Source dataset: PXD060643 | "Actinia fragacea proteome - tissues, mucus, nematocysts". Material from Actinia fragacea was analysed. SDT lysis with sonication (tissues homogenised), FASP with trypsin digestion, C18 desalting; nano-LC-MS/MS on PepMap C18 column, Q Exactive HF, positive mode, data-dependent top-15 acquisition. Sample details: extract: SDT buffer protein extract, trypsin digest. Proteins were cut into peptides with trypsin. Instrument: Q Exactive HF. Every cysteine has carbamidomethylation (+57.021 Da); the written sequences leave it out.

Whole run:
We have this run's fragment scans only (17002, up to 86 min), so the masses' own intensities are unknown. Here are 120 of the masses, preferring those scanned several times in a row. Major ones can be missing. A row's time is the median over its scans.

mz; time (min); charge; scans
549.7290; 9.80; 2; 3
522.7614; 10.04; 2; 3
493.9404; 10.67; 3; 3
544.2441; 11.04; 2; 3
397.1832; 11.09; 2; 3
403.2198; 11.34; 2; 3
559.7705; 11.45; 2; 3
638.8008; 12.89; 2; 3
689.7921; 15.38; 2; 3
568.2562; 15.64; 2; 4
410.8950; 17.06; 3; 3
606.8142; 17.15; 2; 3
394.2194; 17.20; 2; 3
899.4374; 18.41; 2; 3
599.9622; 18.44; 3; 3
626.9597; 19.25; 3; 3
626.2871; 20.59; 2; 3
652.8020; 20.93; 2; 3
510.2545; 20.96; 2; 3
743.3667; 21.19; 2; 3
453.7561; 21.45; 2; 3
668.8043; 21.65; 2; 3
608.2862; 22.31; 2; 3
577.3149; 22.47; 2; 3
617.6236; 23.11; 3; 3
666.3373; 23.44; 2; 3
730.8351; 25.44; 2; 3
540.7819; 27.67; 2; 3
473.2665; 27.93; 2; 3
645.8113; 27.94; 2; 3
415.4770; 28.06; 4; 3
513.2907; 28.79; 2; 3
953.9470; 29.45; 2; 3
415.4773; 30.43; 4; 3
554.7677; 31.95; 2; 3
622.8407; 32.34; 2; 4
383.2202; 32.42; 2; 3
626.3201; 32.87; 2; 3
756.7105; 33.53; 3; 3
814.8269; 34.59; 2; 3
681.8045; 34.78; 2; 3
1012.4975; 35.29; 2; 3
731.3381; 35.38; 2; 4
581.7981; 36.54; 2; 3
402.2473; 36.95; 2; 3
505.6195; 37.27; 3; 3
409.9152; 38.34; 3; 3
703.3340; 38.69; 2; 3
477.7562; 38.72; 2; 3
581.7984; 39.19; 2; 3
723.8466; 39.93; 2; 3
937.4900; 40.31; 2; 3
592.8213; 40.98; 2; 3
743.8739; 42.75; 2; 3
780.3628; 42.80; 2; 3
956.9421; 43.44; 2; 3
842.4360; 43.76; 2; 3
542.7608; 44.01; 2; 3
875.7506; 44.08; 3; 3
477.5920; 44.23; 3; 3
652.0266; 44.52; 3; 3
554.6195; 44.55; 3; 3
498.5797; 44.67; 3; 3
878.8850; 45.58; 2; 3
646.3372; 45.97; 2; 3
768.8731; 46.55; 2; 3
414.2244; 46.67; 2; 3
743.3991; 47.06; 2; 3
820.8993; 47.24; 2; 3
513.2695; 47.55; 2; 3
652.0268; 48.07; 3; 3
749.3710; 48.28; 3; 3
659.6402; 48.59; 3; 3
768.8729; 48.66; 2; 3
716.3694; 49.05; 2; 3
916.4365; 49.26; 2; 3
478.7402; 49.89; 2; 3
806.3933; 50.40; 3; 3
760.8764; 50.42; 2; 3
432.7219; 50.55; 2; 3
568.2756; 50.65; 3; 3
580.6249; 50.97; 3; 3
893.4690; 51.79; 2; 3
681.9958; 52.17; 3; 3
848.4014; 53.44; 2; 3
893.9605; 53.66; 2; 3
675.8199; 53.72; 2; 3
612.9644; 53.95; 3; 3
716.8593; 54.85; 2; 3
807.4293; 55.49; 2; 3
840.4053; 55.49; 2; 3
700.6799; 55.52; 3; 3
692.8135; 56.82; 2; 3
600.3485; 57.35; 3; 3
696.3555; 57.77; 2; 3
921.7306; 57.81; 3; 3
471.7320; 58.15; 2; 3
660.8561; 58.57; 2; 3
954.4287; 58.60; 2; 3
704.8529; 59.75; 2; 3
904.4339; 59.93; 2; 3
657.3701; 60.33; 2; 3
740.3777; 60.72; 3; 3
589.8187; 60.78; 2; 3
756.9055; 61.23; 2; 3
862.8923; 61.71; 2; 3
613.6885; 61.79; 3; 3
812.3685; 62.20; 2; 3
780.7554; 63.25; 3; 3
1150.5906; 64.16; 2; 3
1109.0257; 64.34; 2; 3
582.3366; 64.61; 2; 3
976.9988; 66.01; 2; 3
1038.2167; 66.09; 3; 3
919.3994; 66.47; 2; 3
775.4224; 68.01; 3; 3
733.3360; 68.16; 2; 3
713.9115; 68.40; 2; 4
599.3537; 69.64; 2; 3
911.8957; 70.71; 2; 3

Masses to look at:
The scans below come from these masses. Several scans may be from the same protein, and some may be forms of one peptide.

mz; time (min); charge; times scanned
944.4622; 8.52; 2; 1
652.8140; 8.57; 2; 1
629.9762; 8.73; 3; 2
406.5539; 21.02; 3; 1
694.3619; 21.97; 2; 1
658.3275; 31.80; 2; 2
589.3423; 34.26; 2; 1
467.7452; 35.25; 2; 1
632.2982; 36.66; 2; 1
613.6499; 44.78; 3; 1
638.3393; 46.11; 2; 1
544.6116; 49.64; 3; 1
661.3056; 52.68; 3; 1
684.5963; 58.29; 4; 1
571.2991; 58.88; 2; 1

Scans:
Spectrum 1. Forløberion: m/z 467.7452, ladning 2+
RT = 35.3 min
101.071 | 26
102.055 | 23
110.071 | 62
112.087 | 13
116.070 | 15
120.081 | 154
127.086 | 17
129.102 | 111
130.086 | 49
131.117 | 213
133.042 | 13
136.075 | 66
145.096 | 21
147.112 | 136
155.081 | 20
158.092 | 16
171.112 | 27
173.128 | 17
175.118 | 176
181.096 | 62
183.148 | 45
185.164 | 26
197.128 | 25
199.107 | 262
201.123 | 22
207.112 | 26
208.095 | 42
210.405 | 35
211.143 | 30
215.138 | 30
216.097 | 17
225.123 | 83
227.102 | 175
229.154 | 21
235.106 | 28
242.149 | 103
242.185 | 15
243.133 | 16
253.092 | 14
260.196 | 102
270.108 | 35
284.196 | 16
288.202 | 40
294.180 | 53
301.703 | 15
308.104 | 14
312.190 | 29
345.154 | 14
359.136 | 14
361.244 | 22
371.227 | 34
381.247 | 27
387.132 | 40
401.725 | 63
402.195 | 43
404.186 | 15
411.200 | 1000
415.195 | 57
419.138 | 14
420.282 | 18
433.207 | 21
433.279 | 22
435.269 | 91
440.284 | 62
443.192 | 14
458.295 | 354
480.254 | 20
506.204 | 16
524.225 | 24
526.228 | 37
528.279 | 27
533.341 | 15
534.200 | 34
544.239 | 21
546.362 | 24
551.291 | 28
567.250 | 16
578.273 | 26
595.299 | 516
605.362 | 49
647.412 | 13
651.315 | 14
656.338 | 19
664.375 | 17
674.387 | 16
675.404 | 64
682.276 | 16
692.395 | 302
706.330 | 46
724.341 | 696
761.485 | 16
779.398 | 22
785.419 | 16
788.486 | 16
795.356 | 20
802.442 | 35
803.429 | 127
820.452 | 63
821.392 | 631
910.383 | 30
Peak assignments: 175.12: y1 +R | 288.20: y2 +I | 435.27: y3 +F | 595.30: y4 +C | 724.34: y5 +E | 821.39: y6 +P | 411.20: y6^2 | 211.14: b2 +IP | 158.09: y1-NH3 | 578.27: y4-NH3 | 706.33: y5-H2O | 402.20: y6-H2O^2 | 183.15: a2 | 312.19: a3 | 199.11: internal-PE-CO | 227.10: internal-PE | 308.10: internal-CF | 387.13: internal-PEC | 534.20: internal-PECF | 102.06: imm. E | 112.09: imm. R-NH3 | 120.08: imm. F | 133.04: imm. C(cam)
Ranking:
1) IPECFIR | high
Likely interfering peptide: IQSFPTIK, 2+, precursor 467.27. Ions: 147.11: y1 | 242.15: b2 | 260.20: y2 | 361.24: y3 | 458.30: y4 | 605.36: y5 | 692.40: y6 | 820.45: y7

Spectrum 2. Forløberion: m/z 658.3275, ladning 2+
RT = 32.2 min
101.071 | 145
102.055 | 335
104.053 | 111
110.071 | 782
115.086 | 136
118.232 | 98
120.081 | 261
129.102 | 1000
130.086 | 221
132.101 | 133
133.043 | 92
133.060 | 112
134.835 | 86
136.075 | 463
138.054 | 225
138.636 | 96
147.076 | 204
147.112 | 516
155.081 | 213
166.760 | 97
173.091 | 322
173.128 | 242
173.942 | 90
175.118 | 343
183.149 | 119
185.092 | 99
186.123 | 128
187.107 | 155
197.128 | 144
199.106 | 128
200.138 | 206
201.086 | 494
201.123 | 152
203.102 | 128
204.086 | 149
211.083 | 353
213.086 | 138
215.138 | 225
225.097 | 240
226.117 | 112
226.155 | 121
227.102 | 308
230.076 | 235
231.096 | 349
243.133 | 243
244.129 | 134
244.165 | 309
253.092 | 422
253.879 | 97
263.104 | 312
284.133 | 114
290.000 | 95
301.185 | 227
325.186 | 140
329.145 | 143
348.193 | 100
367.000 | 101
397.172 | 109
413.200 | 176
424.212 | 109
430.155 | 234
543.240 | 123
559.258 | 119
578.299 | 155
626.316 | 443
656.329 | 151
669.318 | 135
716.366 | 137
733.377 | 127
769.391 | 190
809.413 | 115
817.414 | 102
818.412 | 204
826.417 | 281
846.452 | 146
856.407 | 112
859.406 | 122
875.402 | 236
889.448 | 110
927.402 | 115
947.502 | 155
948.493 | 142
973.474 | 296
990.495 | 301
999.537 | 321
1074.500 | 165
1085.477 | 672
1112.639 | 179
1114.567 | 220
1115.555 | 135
Peak assignments: none made
Ranking: no peptide assigned

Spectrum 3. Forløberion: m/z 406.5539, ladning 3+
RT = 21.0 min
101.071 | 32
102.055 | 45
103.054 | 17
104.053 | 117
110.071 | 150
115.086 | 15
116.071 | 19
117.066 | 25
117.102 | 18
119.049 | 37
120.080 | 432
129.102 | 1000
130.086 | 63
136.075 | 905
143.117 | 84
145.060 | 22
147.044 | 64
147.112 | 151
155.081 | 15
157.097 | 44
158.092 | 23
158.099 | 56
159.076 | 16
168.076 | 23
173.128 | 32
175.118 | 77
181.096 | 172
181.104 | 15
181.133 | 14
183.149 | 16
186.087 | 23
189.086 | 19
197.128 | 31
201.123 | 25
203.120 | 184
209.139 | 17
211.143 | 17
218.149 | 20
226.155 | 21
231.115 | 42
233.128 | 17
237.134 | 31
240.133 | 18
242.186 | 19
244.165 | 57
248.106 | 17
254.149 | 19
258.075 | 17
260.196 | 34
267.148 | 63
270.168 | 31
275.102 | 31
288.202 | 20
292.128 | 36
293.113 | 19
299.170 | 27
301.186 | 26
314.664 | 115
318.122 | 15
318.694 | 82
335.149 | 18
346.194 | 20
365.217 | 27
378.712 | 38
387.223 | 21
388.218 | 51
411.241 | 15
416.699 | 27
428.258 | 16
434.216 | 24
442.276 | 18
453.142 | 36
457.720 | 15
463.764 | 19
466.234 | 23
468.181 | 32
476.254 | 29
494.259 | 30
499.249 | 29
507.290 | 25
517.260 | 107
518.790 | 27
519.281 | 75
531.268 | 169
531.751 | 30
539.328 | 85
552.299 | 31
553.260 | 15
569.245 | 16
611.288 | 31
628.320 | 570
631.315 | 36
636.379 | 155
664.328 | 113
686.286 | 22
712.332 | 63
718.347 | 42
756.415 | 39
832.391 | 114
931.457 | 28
Peak assignments: 175.12: y1 +R | 335.15: y2 +C | 168.08: y2^2 | 434.22: y3 +V | 531.27: y4 +P | 628.32: y5 +P | 314.66: y5^2 | 756.42: y6 +K | 378.71: y6^2 | 463.76: y8^2 +GI | 292.13: b2 +YQ | 158.09: y1-NH3 | 318.12: y2-NH3 | 519.28: y9-NH3^2 | 275.10: b2-NH3 | 299.17: internal-QGI | 101.07: imm. Q | 136.08: imm. Y
Ranking:
1) YQGIKPPVCR | high

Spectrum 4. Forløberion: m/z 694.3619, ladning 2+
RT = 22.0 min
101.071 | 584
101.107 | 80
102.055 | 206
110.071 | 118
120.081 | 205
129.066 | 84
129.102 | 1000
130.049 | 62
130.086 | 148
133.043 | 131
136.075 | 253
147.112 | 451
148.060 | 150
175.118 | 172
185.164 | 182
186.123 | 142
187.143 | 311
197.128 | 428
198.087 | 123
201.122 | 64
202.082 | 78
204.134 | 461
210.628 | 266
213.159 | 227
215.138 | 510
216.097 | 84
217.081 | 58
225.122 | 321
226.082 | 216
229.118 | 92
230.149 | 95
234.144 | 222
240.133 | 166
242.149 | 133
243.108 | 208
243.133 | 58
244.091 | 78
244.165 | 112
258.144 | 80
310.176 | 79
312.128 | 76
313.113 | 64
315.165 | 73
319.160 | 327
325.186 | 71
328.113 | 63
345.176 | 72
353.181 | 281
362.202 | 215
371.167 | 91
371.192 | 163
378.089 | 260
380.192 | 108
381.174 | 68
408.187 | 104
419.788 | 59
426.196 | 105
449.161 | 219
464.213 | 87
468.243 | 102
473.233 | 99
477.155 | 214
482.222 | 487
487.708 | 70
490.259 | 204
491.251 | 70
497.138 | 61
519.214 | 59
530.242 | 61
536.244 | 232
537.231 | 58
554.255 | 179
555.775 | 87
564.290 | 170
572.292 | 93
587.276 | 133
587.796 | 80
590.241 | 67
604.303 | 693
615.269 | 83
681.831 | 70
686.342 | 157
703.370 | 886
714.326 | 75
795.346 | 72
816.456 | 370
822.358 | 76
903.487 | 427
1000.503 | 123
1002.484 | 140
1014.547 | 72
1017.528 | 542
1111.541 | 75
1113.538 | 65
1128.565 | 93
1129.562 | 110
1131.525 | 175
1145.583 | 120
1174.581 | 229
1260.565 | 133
Peak assignments: 147.11: y1 +K | 234.14: y2 +S | 362.20: y3 +Q | 490.26: y4 +Q | 604.30: y5 +N | 703.37: y6 +V | 816.46: y7 +I | 903.49: y8 +S | 1017.53: y9 +N | 1145.58: y10 +Q | 243.13: b2 +EL | 371.19: b3 +Q | 129.10: y1-H2O | 130.09: y1-NH3 | 345.18: y3-NH3 | 473.23: y4-NH3 | 587.28: y5-NH3 | 686.34: y6-NH3 | 1000.50: y9-NH3 | 1128.57: y10-NH3 | 564.29: y10-H2O^2 | 225.12: b2-H2O | 353.18: b3-H2O | 554.26: b5-H2O | 102.06: a1 | 215.14: a2 | 315.17: internal-NSI | 371.17: internal-NQQ | 101.07: imm. Q | 101.11: imm. K | 1129.56: y10-NH3 iso1
Ranking:
1) ELQNSIVNQQSK | high

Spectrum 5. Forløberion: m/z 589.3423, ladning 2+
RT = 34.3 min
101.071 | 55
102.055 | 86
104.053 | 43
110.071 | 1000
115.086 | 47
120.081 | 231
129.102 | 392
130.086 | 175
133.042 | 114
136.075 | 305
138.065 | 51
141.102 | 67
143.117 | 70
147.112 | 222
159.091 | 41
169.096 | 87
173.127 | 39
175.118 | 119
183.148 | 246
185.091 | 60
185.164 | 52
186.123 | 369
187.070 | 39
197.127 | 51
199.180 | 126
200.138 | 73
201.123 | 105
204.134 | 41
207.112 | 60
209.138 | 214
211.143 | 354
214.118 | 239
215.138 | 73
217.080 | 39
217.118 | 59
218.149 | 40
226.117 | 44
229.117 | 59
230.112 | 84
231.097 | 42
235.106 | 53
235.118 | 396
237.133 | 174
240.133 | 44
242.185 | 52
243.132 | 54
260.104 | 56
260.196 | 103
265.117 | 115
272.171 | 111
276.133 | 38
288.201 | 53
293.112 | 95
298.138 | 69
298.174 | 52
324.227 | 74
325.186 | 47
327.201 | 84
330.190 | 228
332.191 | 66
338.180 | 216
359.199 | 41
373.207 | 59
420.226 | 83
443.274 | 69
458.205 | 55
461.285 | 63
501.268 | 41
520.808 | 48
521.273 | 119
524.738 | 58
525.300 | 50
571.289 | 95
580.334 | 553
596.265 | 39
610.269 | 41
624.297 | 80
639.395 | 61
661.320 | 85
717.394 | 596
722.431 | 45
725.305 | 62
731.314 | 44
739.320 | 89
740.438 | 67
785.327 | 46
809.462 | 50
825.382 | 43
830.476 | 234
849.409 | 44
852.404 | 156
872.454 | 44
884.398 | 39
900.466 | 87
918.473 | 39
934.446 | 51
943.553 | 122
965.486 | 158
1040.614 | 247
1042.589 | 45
Peak assignments: 147.11: y1 +K | 260.20: y2 +I | 420.23: y3 +C | 521.27: y4 +T | 717.39: y6 +PV | 359.20: y6^2 | 830.48: y7 +L | 943.55: y8 +L | 1040.61: y9 +P | 520.81: y9^2 | 235.12: b2 +HP | 461.29: b4 +LL | 129.10: y1-H2O | 130.09: y1-NH3 | 242.19: y2-H2O | 330.19: b3-H2O | 443.27: b4-H2O | 639.40: b6-H2O | 740.44: b7-H2O | 900.47: b8-H2O | 580.33: p-H2O^2 | 298.17: internal-PVT | 324.23: internal-PLL | 458.21: internal-PVTC | 571.29: internal-PVTCI | 110.07: imm. H | 133.04: imm. C(cam)
Ranking:
1) HPLLPVTCIK | high

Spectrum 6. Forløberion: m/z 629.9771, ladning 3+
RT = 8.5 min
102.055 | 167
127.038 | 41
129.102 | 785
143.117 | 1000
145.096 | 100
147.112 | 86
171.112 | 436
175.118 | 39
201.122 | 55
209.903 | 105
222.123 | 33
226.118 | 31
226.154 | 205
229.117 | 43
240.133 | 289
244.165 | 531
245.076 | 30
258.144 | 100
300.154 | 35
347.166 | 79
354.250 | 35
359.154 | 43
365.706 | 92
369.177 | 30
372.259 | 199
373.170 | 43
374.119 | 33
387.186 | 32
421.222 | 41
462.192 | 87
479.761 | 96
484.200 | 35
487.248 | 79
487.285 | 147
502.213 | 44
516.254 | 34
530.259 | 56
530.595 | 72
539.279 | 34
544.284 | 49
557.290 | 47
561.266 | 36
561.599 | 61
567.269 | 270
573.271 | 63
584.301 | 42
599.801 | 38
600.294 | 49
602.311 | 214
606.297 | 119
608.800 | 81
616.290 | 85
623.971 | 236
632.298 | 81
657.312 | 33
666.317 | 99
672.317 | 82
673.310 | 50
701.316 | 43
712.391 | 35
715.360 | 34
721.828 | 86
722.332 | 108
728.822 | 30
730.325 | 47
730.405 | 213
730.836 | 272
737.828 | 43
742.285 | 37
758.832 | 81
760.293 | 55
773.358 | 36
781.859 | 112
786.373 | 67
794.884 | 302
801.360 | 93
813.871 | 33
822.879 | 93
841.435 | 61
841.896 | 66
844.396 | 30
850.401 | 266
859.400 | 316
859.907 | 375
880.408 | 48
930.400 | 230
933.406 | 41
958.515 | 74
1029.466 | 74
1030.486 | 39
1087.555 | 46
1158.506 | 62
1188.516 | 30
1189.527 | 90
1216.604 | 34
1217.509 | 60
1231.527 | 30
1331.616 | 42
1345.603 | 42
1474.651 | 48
Peak assignments: 147.11: y1 +K | 244.17: y2 +P | 372.26: y3 +K | 487.29: y4 +D | 602.31: y5 +D | 730.41: y6 +K | 365.71: y6^2 | 958.52: y8 +VE | 479.76: y8^2 | 1087.56: y9 +E | 544.28: y9^2 | 1216.60: y10 +E | 608.80: y10^2 | 1331.62: y11 +D | 666.32: y11^2 | 730.84: y12^2 +E | 794.88: y13^2 +K | 530.26: y13^3 | 859.40: y14^2 +E | 573.27: y14^3 | 606.30: y15^3 +V | 171.11: b2 +AV | 300.15: b3 +E | 557.29: b5 +KE | 672.32: b6 +D | 801.36: b7 +E | 930.40: b8 +E | 1029.47: b9 +V | 1158.51: b10 +E | 701.32: b12^2 +KD | 758.83: b13^2 +D | 822.88: b14^2 +K | 129.10: y1-H2O | 226.15: y2-H2O | 354.25: y3-H2O | 584.30: y5-H2O | 712.39: y6-H2O | 841.44: y7-H2O | 421.22: y7-H2O^2 | 599.80: y10-H2O^2 | 600.29: y10-NH3^2 | 657.31: y11-H2O^2 | 721.83: y12-H2O^2 | 786.37: y13-NH3^2 | 850.40: y14-H2O^2 | 539.28: b5-H2O | 813.87: b14-H2O^2 | 143.12: a2 | 773.36: a7 | 623.97: p-H2O^3 | 201.12: internal-VE-CO | 229.12: internal-VE | 240.13: internal-EK-H2O | 245.08: internal-ED | 258.14: internal-EK | 359.15: internal-KDD | 369.18: internal-EKE-H2O | 373.17: internal-KED | 374.12: internal-EDE | 387.19: internal-EKE | 487.25: internal-KDDK | 502.21: internal-EKED | 102.06: imm. E | 530.60: y13^3 iso1 | 722.33: y12-H2O^2 iso1 | 859.91: y14^2 iso1
Ranking:
1) AVEKEDEEVEKDDKPK | high

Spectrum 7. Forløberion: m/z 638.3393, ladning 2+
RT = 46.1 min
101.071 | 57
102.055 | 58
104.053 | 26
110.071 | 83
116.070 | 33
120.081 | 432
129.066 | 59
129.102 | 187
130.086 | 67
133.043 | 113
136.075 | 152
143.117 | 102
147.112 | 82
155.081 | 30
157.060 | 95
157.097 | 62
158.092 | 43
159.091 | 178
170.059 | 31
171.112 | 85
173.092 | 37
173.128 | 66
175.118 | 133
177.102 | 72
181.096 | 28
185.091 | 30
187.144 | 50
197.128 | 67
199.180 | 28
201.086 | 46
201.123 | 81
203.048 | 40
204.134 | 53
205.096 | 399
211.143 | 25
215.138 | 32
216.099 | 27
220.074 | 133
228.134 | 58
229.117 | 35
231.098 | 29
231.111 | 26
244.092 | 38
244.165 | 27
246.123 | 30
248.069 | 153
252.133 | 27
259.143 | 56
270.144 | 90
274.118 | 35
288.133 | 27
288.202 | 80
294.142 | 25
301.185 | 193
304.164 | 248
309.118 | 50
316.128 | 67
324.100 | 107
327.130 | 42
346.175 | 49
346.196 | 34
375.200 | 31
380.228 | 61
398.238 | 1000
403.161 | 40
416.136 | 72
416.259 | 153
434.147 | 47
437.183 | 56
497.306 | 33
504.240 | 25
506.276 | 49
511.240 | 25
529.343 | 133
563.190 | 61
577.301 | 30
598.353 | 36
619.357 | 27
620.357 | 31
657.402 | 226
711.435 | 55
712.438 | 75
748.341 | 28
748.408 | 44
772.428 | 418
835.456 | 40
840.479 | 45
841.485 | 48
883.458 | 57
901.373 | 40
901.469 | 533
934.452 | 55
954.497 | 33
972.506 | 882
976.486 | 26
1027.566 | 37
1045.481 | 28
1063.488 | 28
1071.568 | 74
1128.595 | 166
Peak assignments: 175.12: y1 +R | 288.20: y2 +L | 416.26: y3 +Q | 529.34: y4 +I | 657.40: y5 +Q | 772.43: y6 +D | 901.47: y7 +E | 972.51: y8 +A | 1071.57: y9 +V | 1128.60: y10 +G | 205.10: b2 +FG | 304.16: b3 +V | 375.20: b4 +A | 504.24: b5 +E | 158.09: y1-NH3 | 883.46: y7-H2O | 954.50: y8-H2O | 177.10: a2 | 129.10: internal-GV-CO | 143.12: internal-VA-CO | 157.10: internal-GV | 171.11: internal-VA | 173.09: internal-AE-CO | 201.09: internal-AE | 228.13: internal-GVA | 244.09: internal-DQ | 101.07: imm. Q | 102.06: imm. E | 120.08: imm. F
Ranking:
1) FGVAEDQIQLR | high

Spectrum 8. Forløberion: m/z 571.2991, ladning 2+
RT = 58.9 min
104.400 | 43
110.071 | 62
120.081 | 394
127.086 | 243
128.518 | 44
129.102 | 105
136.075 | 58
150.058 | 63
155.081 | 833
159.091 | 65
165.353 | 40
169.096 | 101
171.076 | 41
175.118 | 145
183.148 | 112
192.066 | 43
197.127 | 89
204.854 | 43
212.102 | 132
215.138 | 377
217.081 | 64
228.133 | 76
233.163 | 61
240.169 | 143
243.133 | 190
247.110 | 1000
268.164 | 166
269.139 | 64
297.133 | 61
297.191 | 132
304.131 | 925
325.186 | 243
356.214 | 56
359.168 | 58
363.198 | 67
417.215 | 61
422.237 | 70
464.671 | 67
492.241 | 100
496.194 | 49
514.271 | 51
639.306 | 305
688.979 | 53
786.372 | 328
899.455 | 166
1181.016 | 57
Peak assignments: 175.12: y1 +R | 363.20: y3 +ST | 492.24: y4 +E | 639.31: y5 +F | 786.37: y6 +F | 899.46: y7 +L | 243.13: b2 +EL | 356.21: b3 +L | 215.14: a2 | 120.08: imm. F
Ranking:
1) ELLFFESTR | high

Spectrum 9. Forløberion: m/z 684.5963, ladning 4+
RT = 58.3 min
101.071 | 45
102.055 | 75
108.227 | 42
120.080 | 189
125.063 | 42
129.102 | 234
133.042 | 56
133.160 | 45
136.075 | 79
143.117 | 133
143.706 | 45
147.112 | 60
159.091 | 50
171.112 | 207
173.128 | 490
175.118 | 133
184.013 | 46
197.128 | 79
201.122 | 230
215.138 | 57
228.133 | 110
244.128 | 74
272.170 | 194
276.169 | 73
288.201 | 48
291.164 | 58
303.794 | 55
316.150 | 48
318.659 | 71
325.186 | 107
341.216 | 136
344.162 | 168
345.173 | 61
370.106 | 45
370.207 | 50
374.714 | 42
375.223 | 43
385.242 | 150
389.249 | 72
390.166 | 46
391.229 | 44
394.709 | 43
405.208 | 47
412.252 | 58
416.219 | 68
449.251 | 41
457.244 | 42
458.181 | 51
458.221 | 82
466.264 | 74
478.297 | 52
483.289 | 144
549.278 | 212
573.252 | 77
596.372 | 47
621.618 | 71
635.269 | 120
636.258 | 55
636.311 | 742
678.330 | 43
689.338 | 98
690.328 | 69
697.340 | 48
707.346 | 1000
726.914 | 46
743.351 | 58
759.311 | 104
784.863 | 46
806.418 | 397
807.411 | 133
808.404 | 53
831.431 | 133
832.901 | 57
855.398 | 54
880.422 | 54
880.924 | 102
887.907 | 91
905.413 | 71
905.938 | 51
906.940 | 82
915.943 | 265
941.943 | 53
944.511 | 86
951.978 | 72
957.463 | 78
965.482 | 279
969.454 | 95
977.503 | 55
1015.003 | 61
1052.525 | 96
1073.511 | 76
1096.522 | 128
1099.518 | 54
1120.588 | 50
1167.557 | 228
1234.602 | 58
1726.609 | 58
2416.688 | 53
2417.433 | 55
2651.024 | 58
Peak assignments: 175.12: y1 +R | 288.20: y2 +L | 389.25: y3 +T | 549.28: y4 +C | 636.31: y5 +S | 318.66: y5^2 | 707.35: y6 +A | 806.42: y7 +V | 1234.60: y11 | 1052.53: y19^2 | 276.17: b2 +FK | 405.21: b3 +E | 831.43: b7 | 416.22: b7^2 | 944.51: b8 +L | 880.42: b15^2 | 915.94: b16^2 +A | 965.48: b17^2 +V | 1015.00: b18^2 +V | 689.34: y6-H2O | 690.33: y6-NH3 | 345.17: y6-H2O^2 | 394.71: y7-H2O^2 | 887.91: y16-NH3^2 | 678.33: b12-H2O^2 | 906.94: b16-H2O^2 | 143.12: internal-AV-CO | 171.11: internal-AV | 197.13: internal-TL-H2O | 215.14: internal-TL | 228.13: internal-LN | 244.13: internal-DK | 341.22: internal-AVVA | 458.22: internal-KEEA | 101.07: imm. Q | 102.06: imm. E | 120.08: imm. F | 133.04: imm. C(cam) | 880.92: b15^2 iso1
Ranking:
1) FKELNQALQDADKEEAVVASCTLR | high

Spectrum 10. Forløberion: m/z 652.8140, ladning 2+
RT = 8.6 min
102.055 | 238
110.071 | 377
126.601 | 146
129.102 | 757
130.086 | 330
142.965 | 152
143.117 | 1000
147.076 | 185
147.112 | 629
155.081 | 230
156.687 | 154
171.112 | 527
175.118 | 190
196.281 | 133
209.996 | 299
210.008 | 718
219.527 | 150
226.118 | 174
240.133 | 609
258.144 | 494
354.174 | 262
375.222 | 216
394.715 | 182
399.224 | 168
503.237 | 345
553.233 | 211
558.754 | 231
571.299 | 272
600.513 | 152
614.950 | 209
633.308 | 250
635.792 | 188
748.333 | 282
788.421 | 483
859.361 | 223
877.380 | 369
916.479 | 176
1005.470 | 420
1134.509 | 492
Compared with scan 6, this peptide measures about 583.30 Da lighter. The peaks in common include scan 6's b2 and y1. Moved by the same mass, divided by the ion's charge: that scan's y8 to 375.22 (y3 here), y10 to 633.31 (y5 here), y11 to 748.33 (y6 here), y13^2 to 503.24 (y8^2 here).
Peak assignments: 147.11: y1 +K | 375.22: y3 +VE | 633.31: y5 +EE | 748.33: y6 +D | 877.38: y7 +E | 1005.47: y8 +K | 503.24: y8^2 | 1134.51: y9 +E | 171.11: b2 +AV | 129.10: y1-H2O | 130.09: y1-NH3 | 258.14: y2-H2O | 859.36: y7-H2O | 558.75: y9-H2O^2 | 143.12: a2 | 102.06: imm. E
Ranking:
1) AVEKEDEEVEK | high

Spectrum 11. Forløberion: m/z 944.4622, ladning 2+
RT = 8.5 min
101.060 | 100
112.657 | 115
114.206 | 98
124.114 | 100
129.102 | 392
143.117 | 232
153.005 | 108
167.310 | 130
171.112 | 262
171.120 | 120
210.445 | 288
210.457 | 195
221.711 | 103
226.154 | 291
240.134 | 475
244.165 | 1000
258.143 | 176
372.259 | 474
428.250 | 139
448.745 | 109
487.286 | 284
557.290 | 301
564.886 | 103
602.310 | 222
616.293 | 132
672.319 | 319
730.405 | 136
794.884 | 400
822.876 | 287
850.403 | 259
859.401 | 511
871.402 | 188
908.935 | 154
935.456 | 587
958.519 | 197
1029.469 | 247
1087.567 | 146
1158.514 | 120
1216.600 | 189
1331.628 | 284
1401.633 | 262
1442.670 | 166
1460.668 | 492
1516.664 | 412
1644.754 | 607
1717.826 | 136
Same neutral mass as scan 6, at another charge and at about the same time. Shared peaks include that scan's y5, y6, y8, y9, y10, y11, y13^2 and y14^2.
Peak assignments: 244.17: y2 +PK | 372.26: y3 +K | 487.29: y4 +D | 602.31: y5 +D | 730.41: y6 +K | 958.52: y8 +VE | 1087.57: y9 +E | 1216.60: y10 +E | 1331.63: y11 +D | 1460.67: y12 +E | 794.88: y13^2 +K | 859.40: y14^2 +E | 908.94: y15^2 +V | 171.11: b2 +AV | 428.25: b4 +EK | 557.29: b5 +E | 672.32: b6 +D | 1029.47: b9 +EEV | 1158.51: b10 +E | 1401.63: b12 +KD | 1516.66: b13 +D | 1644.75: b14 +K | 822.88: b14^2 | 871.40: b15^2 +P | 129.10: y1-H2O | 226.15: y2-H2O | 1442.67: y12-H2O | 850.40: y14-H2O^2 | 143.12: a2 | 935.46: p-H2O^2 | 240.13: internal-EK-H2O | 258.14: internal-EK
Ranking:
1) AVEKEDEEVEKDDKPK | high

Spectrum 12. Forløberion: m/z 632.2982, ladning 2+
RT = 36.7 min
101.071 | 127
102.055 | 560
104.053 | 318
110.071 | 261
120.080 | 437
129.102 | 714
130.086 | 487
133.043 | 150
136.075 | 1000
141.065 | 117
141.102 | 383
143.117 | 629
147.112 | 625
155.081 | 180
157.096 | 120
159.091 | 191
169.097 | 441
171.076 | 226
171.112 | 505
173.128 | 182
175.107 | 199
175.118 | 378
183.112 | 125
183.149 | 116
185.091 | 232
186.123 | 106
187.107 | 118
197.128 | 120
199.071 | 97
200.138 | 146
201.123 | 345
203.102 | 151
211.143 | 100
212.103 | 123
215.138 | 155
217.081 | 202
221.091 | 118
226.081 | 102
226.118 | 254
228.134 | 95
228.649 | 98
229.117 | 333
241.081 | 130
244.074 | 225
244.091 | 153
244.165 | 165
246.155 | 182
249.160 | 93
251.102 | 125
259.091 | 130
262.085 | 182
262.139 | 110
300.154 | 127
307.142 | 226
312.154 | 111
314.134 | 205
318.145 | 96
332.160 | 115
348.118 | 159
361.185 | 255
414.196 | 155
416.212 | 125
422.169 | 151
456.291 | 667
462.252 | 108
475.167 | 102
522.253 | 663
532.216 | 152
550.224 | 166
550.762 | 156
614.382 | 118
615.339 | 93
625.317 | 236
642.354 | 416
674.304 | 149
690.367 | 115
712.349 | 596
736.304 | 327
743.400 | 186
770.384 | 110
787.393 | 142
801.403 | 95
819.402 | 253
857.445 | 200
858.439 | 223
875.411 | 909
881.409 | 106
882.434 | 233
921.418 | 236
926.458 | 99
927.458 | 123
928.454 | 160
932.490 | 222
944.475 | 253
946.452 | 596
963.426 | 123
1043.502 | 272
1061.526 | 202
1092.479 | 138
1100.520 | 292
Peak assignments: 147.11: y1 +K | 262.14: y2 +D | 462.25: y4 +SL | 625.32: y5 +Y | 712.35: y6 +S | 875.41: y7 +Y | 946.45: y8 +A | 1043.50: y9 +P | 522.25: y9^2 | 1100.52: y10 +G | 550.76: y10^2 | 221.09: b2 +YG | 318.15: b3 +P | 129.10: y1-H2O | 130.09: y1-NH3 | 226.12: internal-GPA | 332.16: internal-PAY | 136.08: imm. Y
Ranking:
1) YGPAYSYSLDK | high

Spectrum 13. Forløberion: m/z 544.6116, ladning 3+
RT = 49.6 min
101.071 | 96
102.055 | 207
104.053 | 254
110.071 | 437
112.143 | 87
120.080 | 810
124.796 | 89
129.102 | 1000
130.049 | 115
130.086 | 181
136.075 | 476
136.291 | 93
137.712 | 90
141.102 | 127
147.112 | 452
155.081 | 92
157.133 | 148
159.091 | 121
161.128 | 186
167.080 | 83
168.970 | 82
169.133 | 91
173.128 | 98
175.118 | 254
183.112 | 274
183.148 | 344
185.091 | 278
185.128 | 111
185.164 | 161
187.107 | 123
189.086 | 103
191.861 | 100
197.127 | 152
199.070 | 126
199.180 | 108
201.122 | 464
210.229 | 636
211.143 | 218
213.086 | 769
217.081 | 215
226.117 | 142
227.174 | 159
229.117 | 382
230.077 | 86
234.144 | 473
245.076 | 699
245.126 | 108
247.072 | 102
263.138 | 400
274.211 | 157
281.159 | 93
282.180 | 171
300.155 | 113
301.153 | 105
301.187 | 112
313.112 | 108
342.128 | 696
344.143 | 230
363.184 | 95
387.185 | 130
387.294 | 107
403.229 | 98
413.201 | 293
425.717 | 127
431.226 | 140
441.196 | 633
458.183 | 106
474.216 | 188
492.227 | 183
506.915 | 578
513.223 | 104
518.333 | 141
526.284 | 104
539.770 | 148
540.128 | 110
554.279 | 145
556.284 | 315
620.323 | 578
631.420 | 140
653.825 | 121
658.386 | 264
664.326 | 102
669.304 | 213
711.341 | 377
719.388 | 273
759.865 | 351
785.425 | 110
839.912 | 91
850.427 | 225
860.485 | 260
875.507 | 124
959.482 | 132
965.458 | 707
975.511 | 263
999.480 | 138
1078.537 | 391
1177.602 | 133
Peak assignments: 147.11: y1 +K | 850.43: y7 | 425.72: y7^2 | 965.46: y8 +D | 1078.54: y9 +I | 539.77: y9^2 | 1177.60: y10 +V | 653.83: y11^2 +E | 711.34: y12^2 +D | 759.87: y13^2 +P | 506.92: y13^3 | 211.14: b2 +IP | 554.28: b5 +DEV | 129.10: y1-H2O | 130.09: y1-NH3 | 201.12: y2-NH3 | 183.15: a2 | 526.28: a5 | 342.13: internal-PDE | 344.14: internal-DEV | 387.19: internal-KEE | 441.20: internal-PDEV | 669.30: internal-PDEVID | 102.06: imm. E | 104.05: imm. M
Ranking:
1) IPDEVIDM(ox)VKEEAK | high

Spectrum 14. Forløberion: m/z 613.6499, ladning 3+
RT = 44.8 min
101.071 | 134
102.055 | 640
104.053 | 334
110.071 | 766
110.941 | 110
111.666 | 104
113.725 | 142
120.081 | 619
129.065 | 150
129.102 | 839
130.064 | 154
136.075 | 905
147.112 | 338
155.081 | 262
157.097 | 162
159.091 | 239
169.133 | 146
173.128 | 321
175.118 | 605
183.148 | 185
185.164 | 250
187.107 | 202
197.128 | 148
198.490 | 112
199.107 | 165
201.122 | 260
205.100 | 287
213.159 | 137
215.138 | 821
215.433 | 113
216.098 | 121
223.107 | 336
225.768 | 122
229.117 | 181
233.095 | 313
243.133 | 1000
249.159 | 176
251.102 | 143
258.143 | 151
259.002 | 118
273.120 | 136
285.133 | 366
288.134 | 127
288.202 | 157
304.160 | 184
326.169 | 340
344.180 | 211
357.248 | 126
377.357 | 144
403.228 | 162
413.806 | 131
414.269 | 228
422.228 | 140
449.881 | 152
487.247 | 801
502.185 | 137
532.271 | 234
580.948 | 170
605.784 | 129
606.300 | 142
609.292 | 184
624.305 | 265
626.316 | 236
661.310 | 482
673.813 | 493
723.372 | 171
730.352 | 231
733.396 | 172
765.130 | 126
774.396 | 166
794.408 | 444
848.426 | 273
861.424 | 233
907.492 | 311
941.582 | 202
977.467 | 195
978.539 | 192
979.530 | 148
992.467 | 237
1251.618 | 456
Peak assignments: 147.11: y1 +K | 487.25: y4 +PQD | 624.31: y5 +H | 723.37: y6 +V | 794.41: y7 +A | 907.49: y8 +I | 1251.62: y12 | 626.32: y12^2 | 243.13: b2 +LE | 344.18: b3 +T | 129.10: y1-H2O | 606.30: y5-H2O | 326.17: b3-H2O | 215.14: a2 | 101.07: imm. Q | 102.06: imm. E | 104.05: imm. M | 110.07: imm. H
Ranking:
1) LETMLGDTAIAVHPQDK | high

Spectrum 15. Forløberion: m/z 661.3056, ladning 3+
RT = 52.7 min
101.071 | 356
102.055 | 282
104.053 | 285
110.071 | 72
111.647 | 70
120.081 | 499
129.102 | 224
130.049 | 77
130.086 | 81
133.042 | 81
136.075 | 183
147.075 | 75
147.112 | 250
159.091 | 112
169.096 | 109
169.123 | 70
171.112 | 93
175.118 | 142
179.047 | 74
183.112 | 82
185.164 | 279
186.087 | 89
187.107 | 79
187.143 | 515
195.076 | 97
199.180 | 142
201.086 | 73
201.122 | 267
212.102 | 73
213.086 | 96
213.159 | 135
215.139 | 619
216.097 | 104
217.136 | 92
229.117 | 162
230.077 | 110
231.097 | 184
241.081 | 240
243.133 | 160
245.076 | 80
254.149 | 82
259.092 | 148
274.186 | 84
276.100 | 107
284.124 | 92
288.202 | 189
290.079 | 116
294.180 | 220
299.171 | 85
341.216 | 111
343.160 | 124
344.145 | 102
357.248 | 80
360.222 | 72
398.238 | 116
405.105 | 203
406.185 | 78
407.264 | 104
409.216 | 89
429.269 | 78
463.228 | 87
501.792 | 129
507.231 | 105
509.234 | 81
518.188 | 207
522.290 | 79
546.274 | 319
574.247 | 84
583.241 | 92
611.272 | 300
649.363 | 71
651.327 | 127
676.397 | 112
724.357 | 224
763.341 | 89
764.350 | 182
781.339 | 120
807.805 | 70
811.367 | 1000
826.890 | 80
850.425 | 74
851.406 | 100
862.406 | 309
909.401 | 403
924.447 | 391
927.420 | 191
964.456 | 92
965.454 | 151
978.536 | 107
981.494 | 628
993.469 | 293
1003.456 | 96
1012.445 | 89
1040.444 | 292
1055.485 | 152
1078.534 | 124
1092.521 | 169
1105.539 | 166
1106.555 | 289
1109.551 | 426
Peak assignments: 147.11: y1 +K | 294.18: y2 +F | 407.26: y3 +L | 522.29: y4 +D | 651.33: y5 +E | 811.37: y6 +C | 406.19: y6^2 | 924.45: y7 +I | 1055.49: y8 +M | 826.89: y13^2 | 862.41: y14^2 +A | 259.09: b2 +EE | 927.42: b8 | 129.10: y1-H2O | 130.09: y1-NH3 | 241.08: b2-H2O | 583.24: b5-H2O | 781.34: b7-H2O | 909.40: b8-H2O | 1040.44: b9-H2O | 102.06: a1 | 231.10: a2 | 405.11: internal-CED | 518.19: internal-ICED | 101.07: imm. Q | 104.05: imm. M | 120.08: imm. F | 133.04: imm. C(cam)
Ranking:
1) EEADRPTQMICEDLFK | high

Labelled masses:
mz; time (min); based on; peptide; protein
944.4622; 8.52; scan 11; AVEKEDEEVEKDDKPK; Pollen-specific leucine-rich repeat extensin-like protein 3 (A0A6P8I5X6)
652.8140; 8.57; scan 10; AVEKEDEEVEK; Pollen-specific leucine-rich repeat extensin-like protein 3 (A0A6P8I5X6)
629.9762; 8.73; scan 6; AVEKEDEEVEKDDKPK; Pollen-specific leucine-rich repeat extensin-like protein 3 (A0A6P8I5X6)
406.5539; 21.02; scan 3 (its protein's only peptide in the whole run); YQGIKPPVCR; Angiotensin-converting enzyme (A0A6P8IMP8) (rests on one peptide)
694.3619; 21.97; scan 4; ELQNSIVNQQSK; GRIP1-associated protein 1-like (A0A6P8IHP4)
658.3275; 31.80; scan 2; unknown; -
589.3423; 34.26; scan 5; HPLLPVTCIK; Gelsolin-like protein 1 (A0A6P8I8P5)
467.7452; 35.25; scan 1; IPECFIR; U6 snRNA-associated Sm-like protein LSm4 (A0A6P8HQR7)
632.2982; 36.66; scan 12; YGPAYSYSLDK; Muscle M-line assembly protein unc-89-like (A0A6P8IYK7)
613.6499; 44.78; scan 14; LETMLGDTAIAVHPQDK; Valine--tRNA ligase (A0A6P8IFF6)
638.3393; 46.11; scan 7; FGVAEDQIQLR; Valine--tRNA ligase (A0A6P8IFF6)
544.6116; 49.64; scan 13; IPDEVIDM(ox)VKEEAK; U6 snRNA-associated Sm-like protein LSm4 (A0A6P8HQR7)
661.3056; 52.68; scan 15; EEADRPTQMICEDLFK; Microtubule-associated protein futsch-like isoform X1 (A0A6P8HHH8)
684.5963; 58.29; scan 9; FKELNQALQDADKEEAVVASCTLR; Death-associated protein kinase 3-like (A0A6P8H5A6)
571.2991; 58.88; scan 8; ELLFFESTR; Prolyl endopeptidase FAP-like isoform X1 (A0A6P8HFE3)

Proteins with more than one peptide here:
- Scans 1 and 13: 2 peptides of U6 snRNA-associated Sm-like protein LSm4 (LOC116291920, A0A6P8HQR7, Actinia tenebrosa). These scans cover residues 57-63 and 72-85 of its 136 residues.
- Scans 6, 10 and 11: 2 peptides of Pollen-specific leucine-rich repeat extensin-like protein 3 (LOC116296508, A0A6P8I5X6, Actinia tenebrosa). These scans cover residues 272-287 of its 294 residues.
- Scans 7 and 14: 2 peptides of Valine--tRNA ligase (LOC116300703, A0A6P8IFF6, Actinia tenebrosa). These scans cover residues 367-383 and 606-616 of its 1096 residues.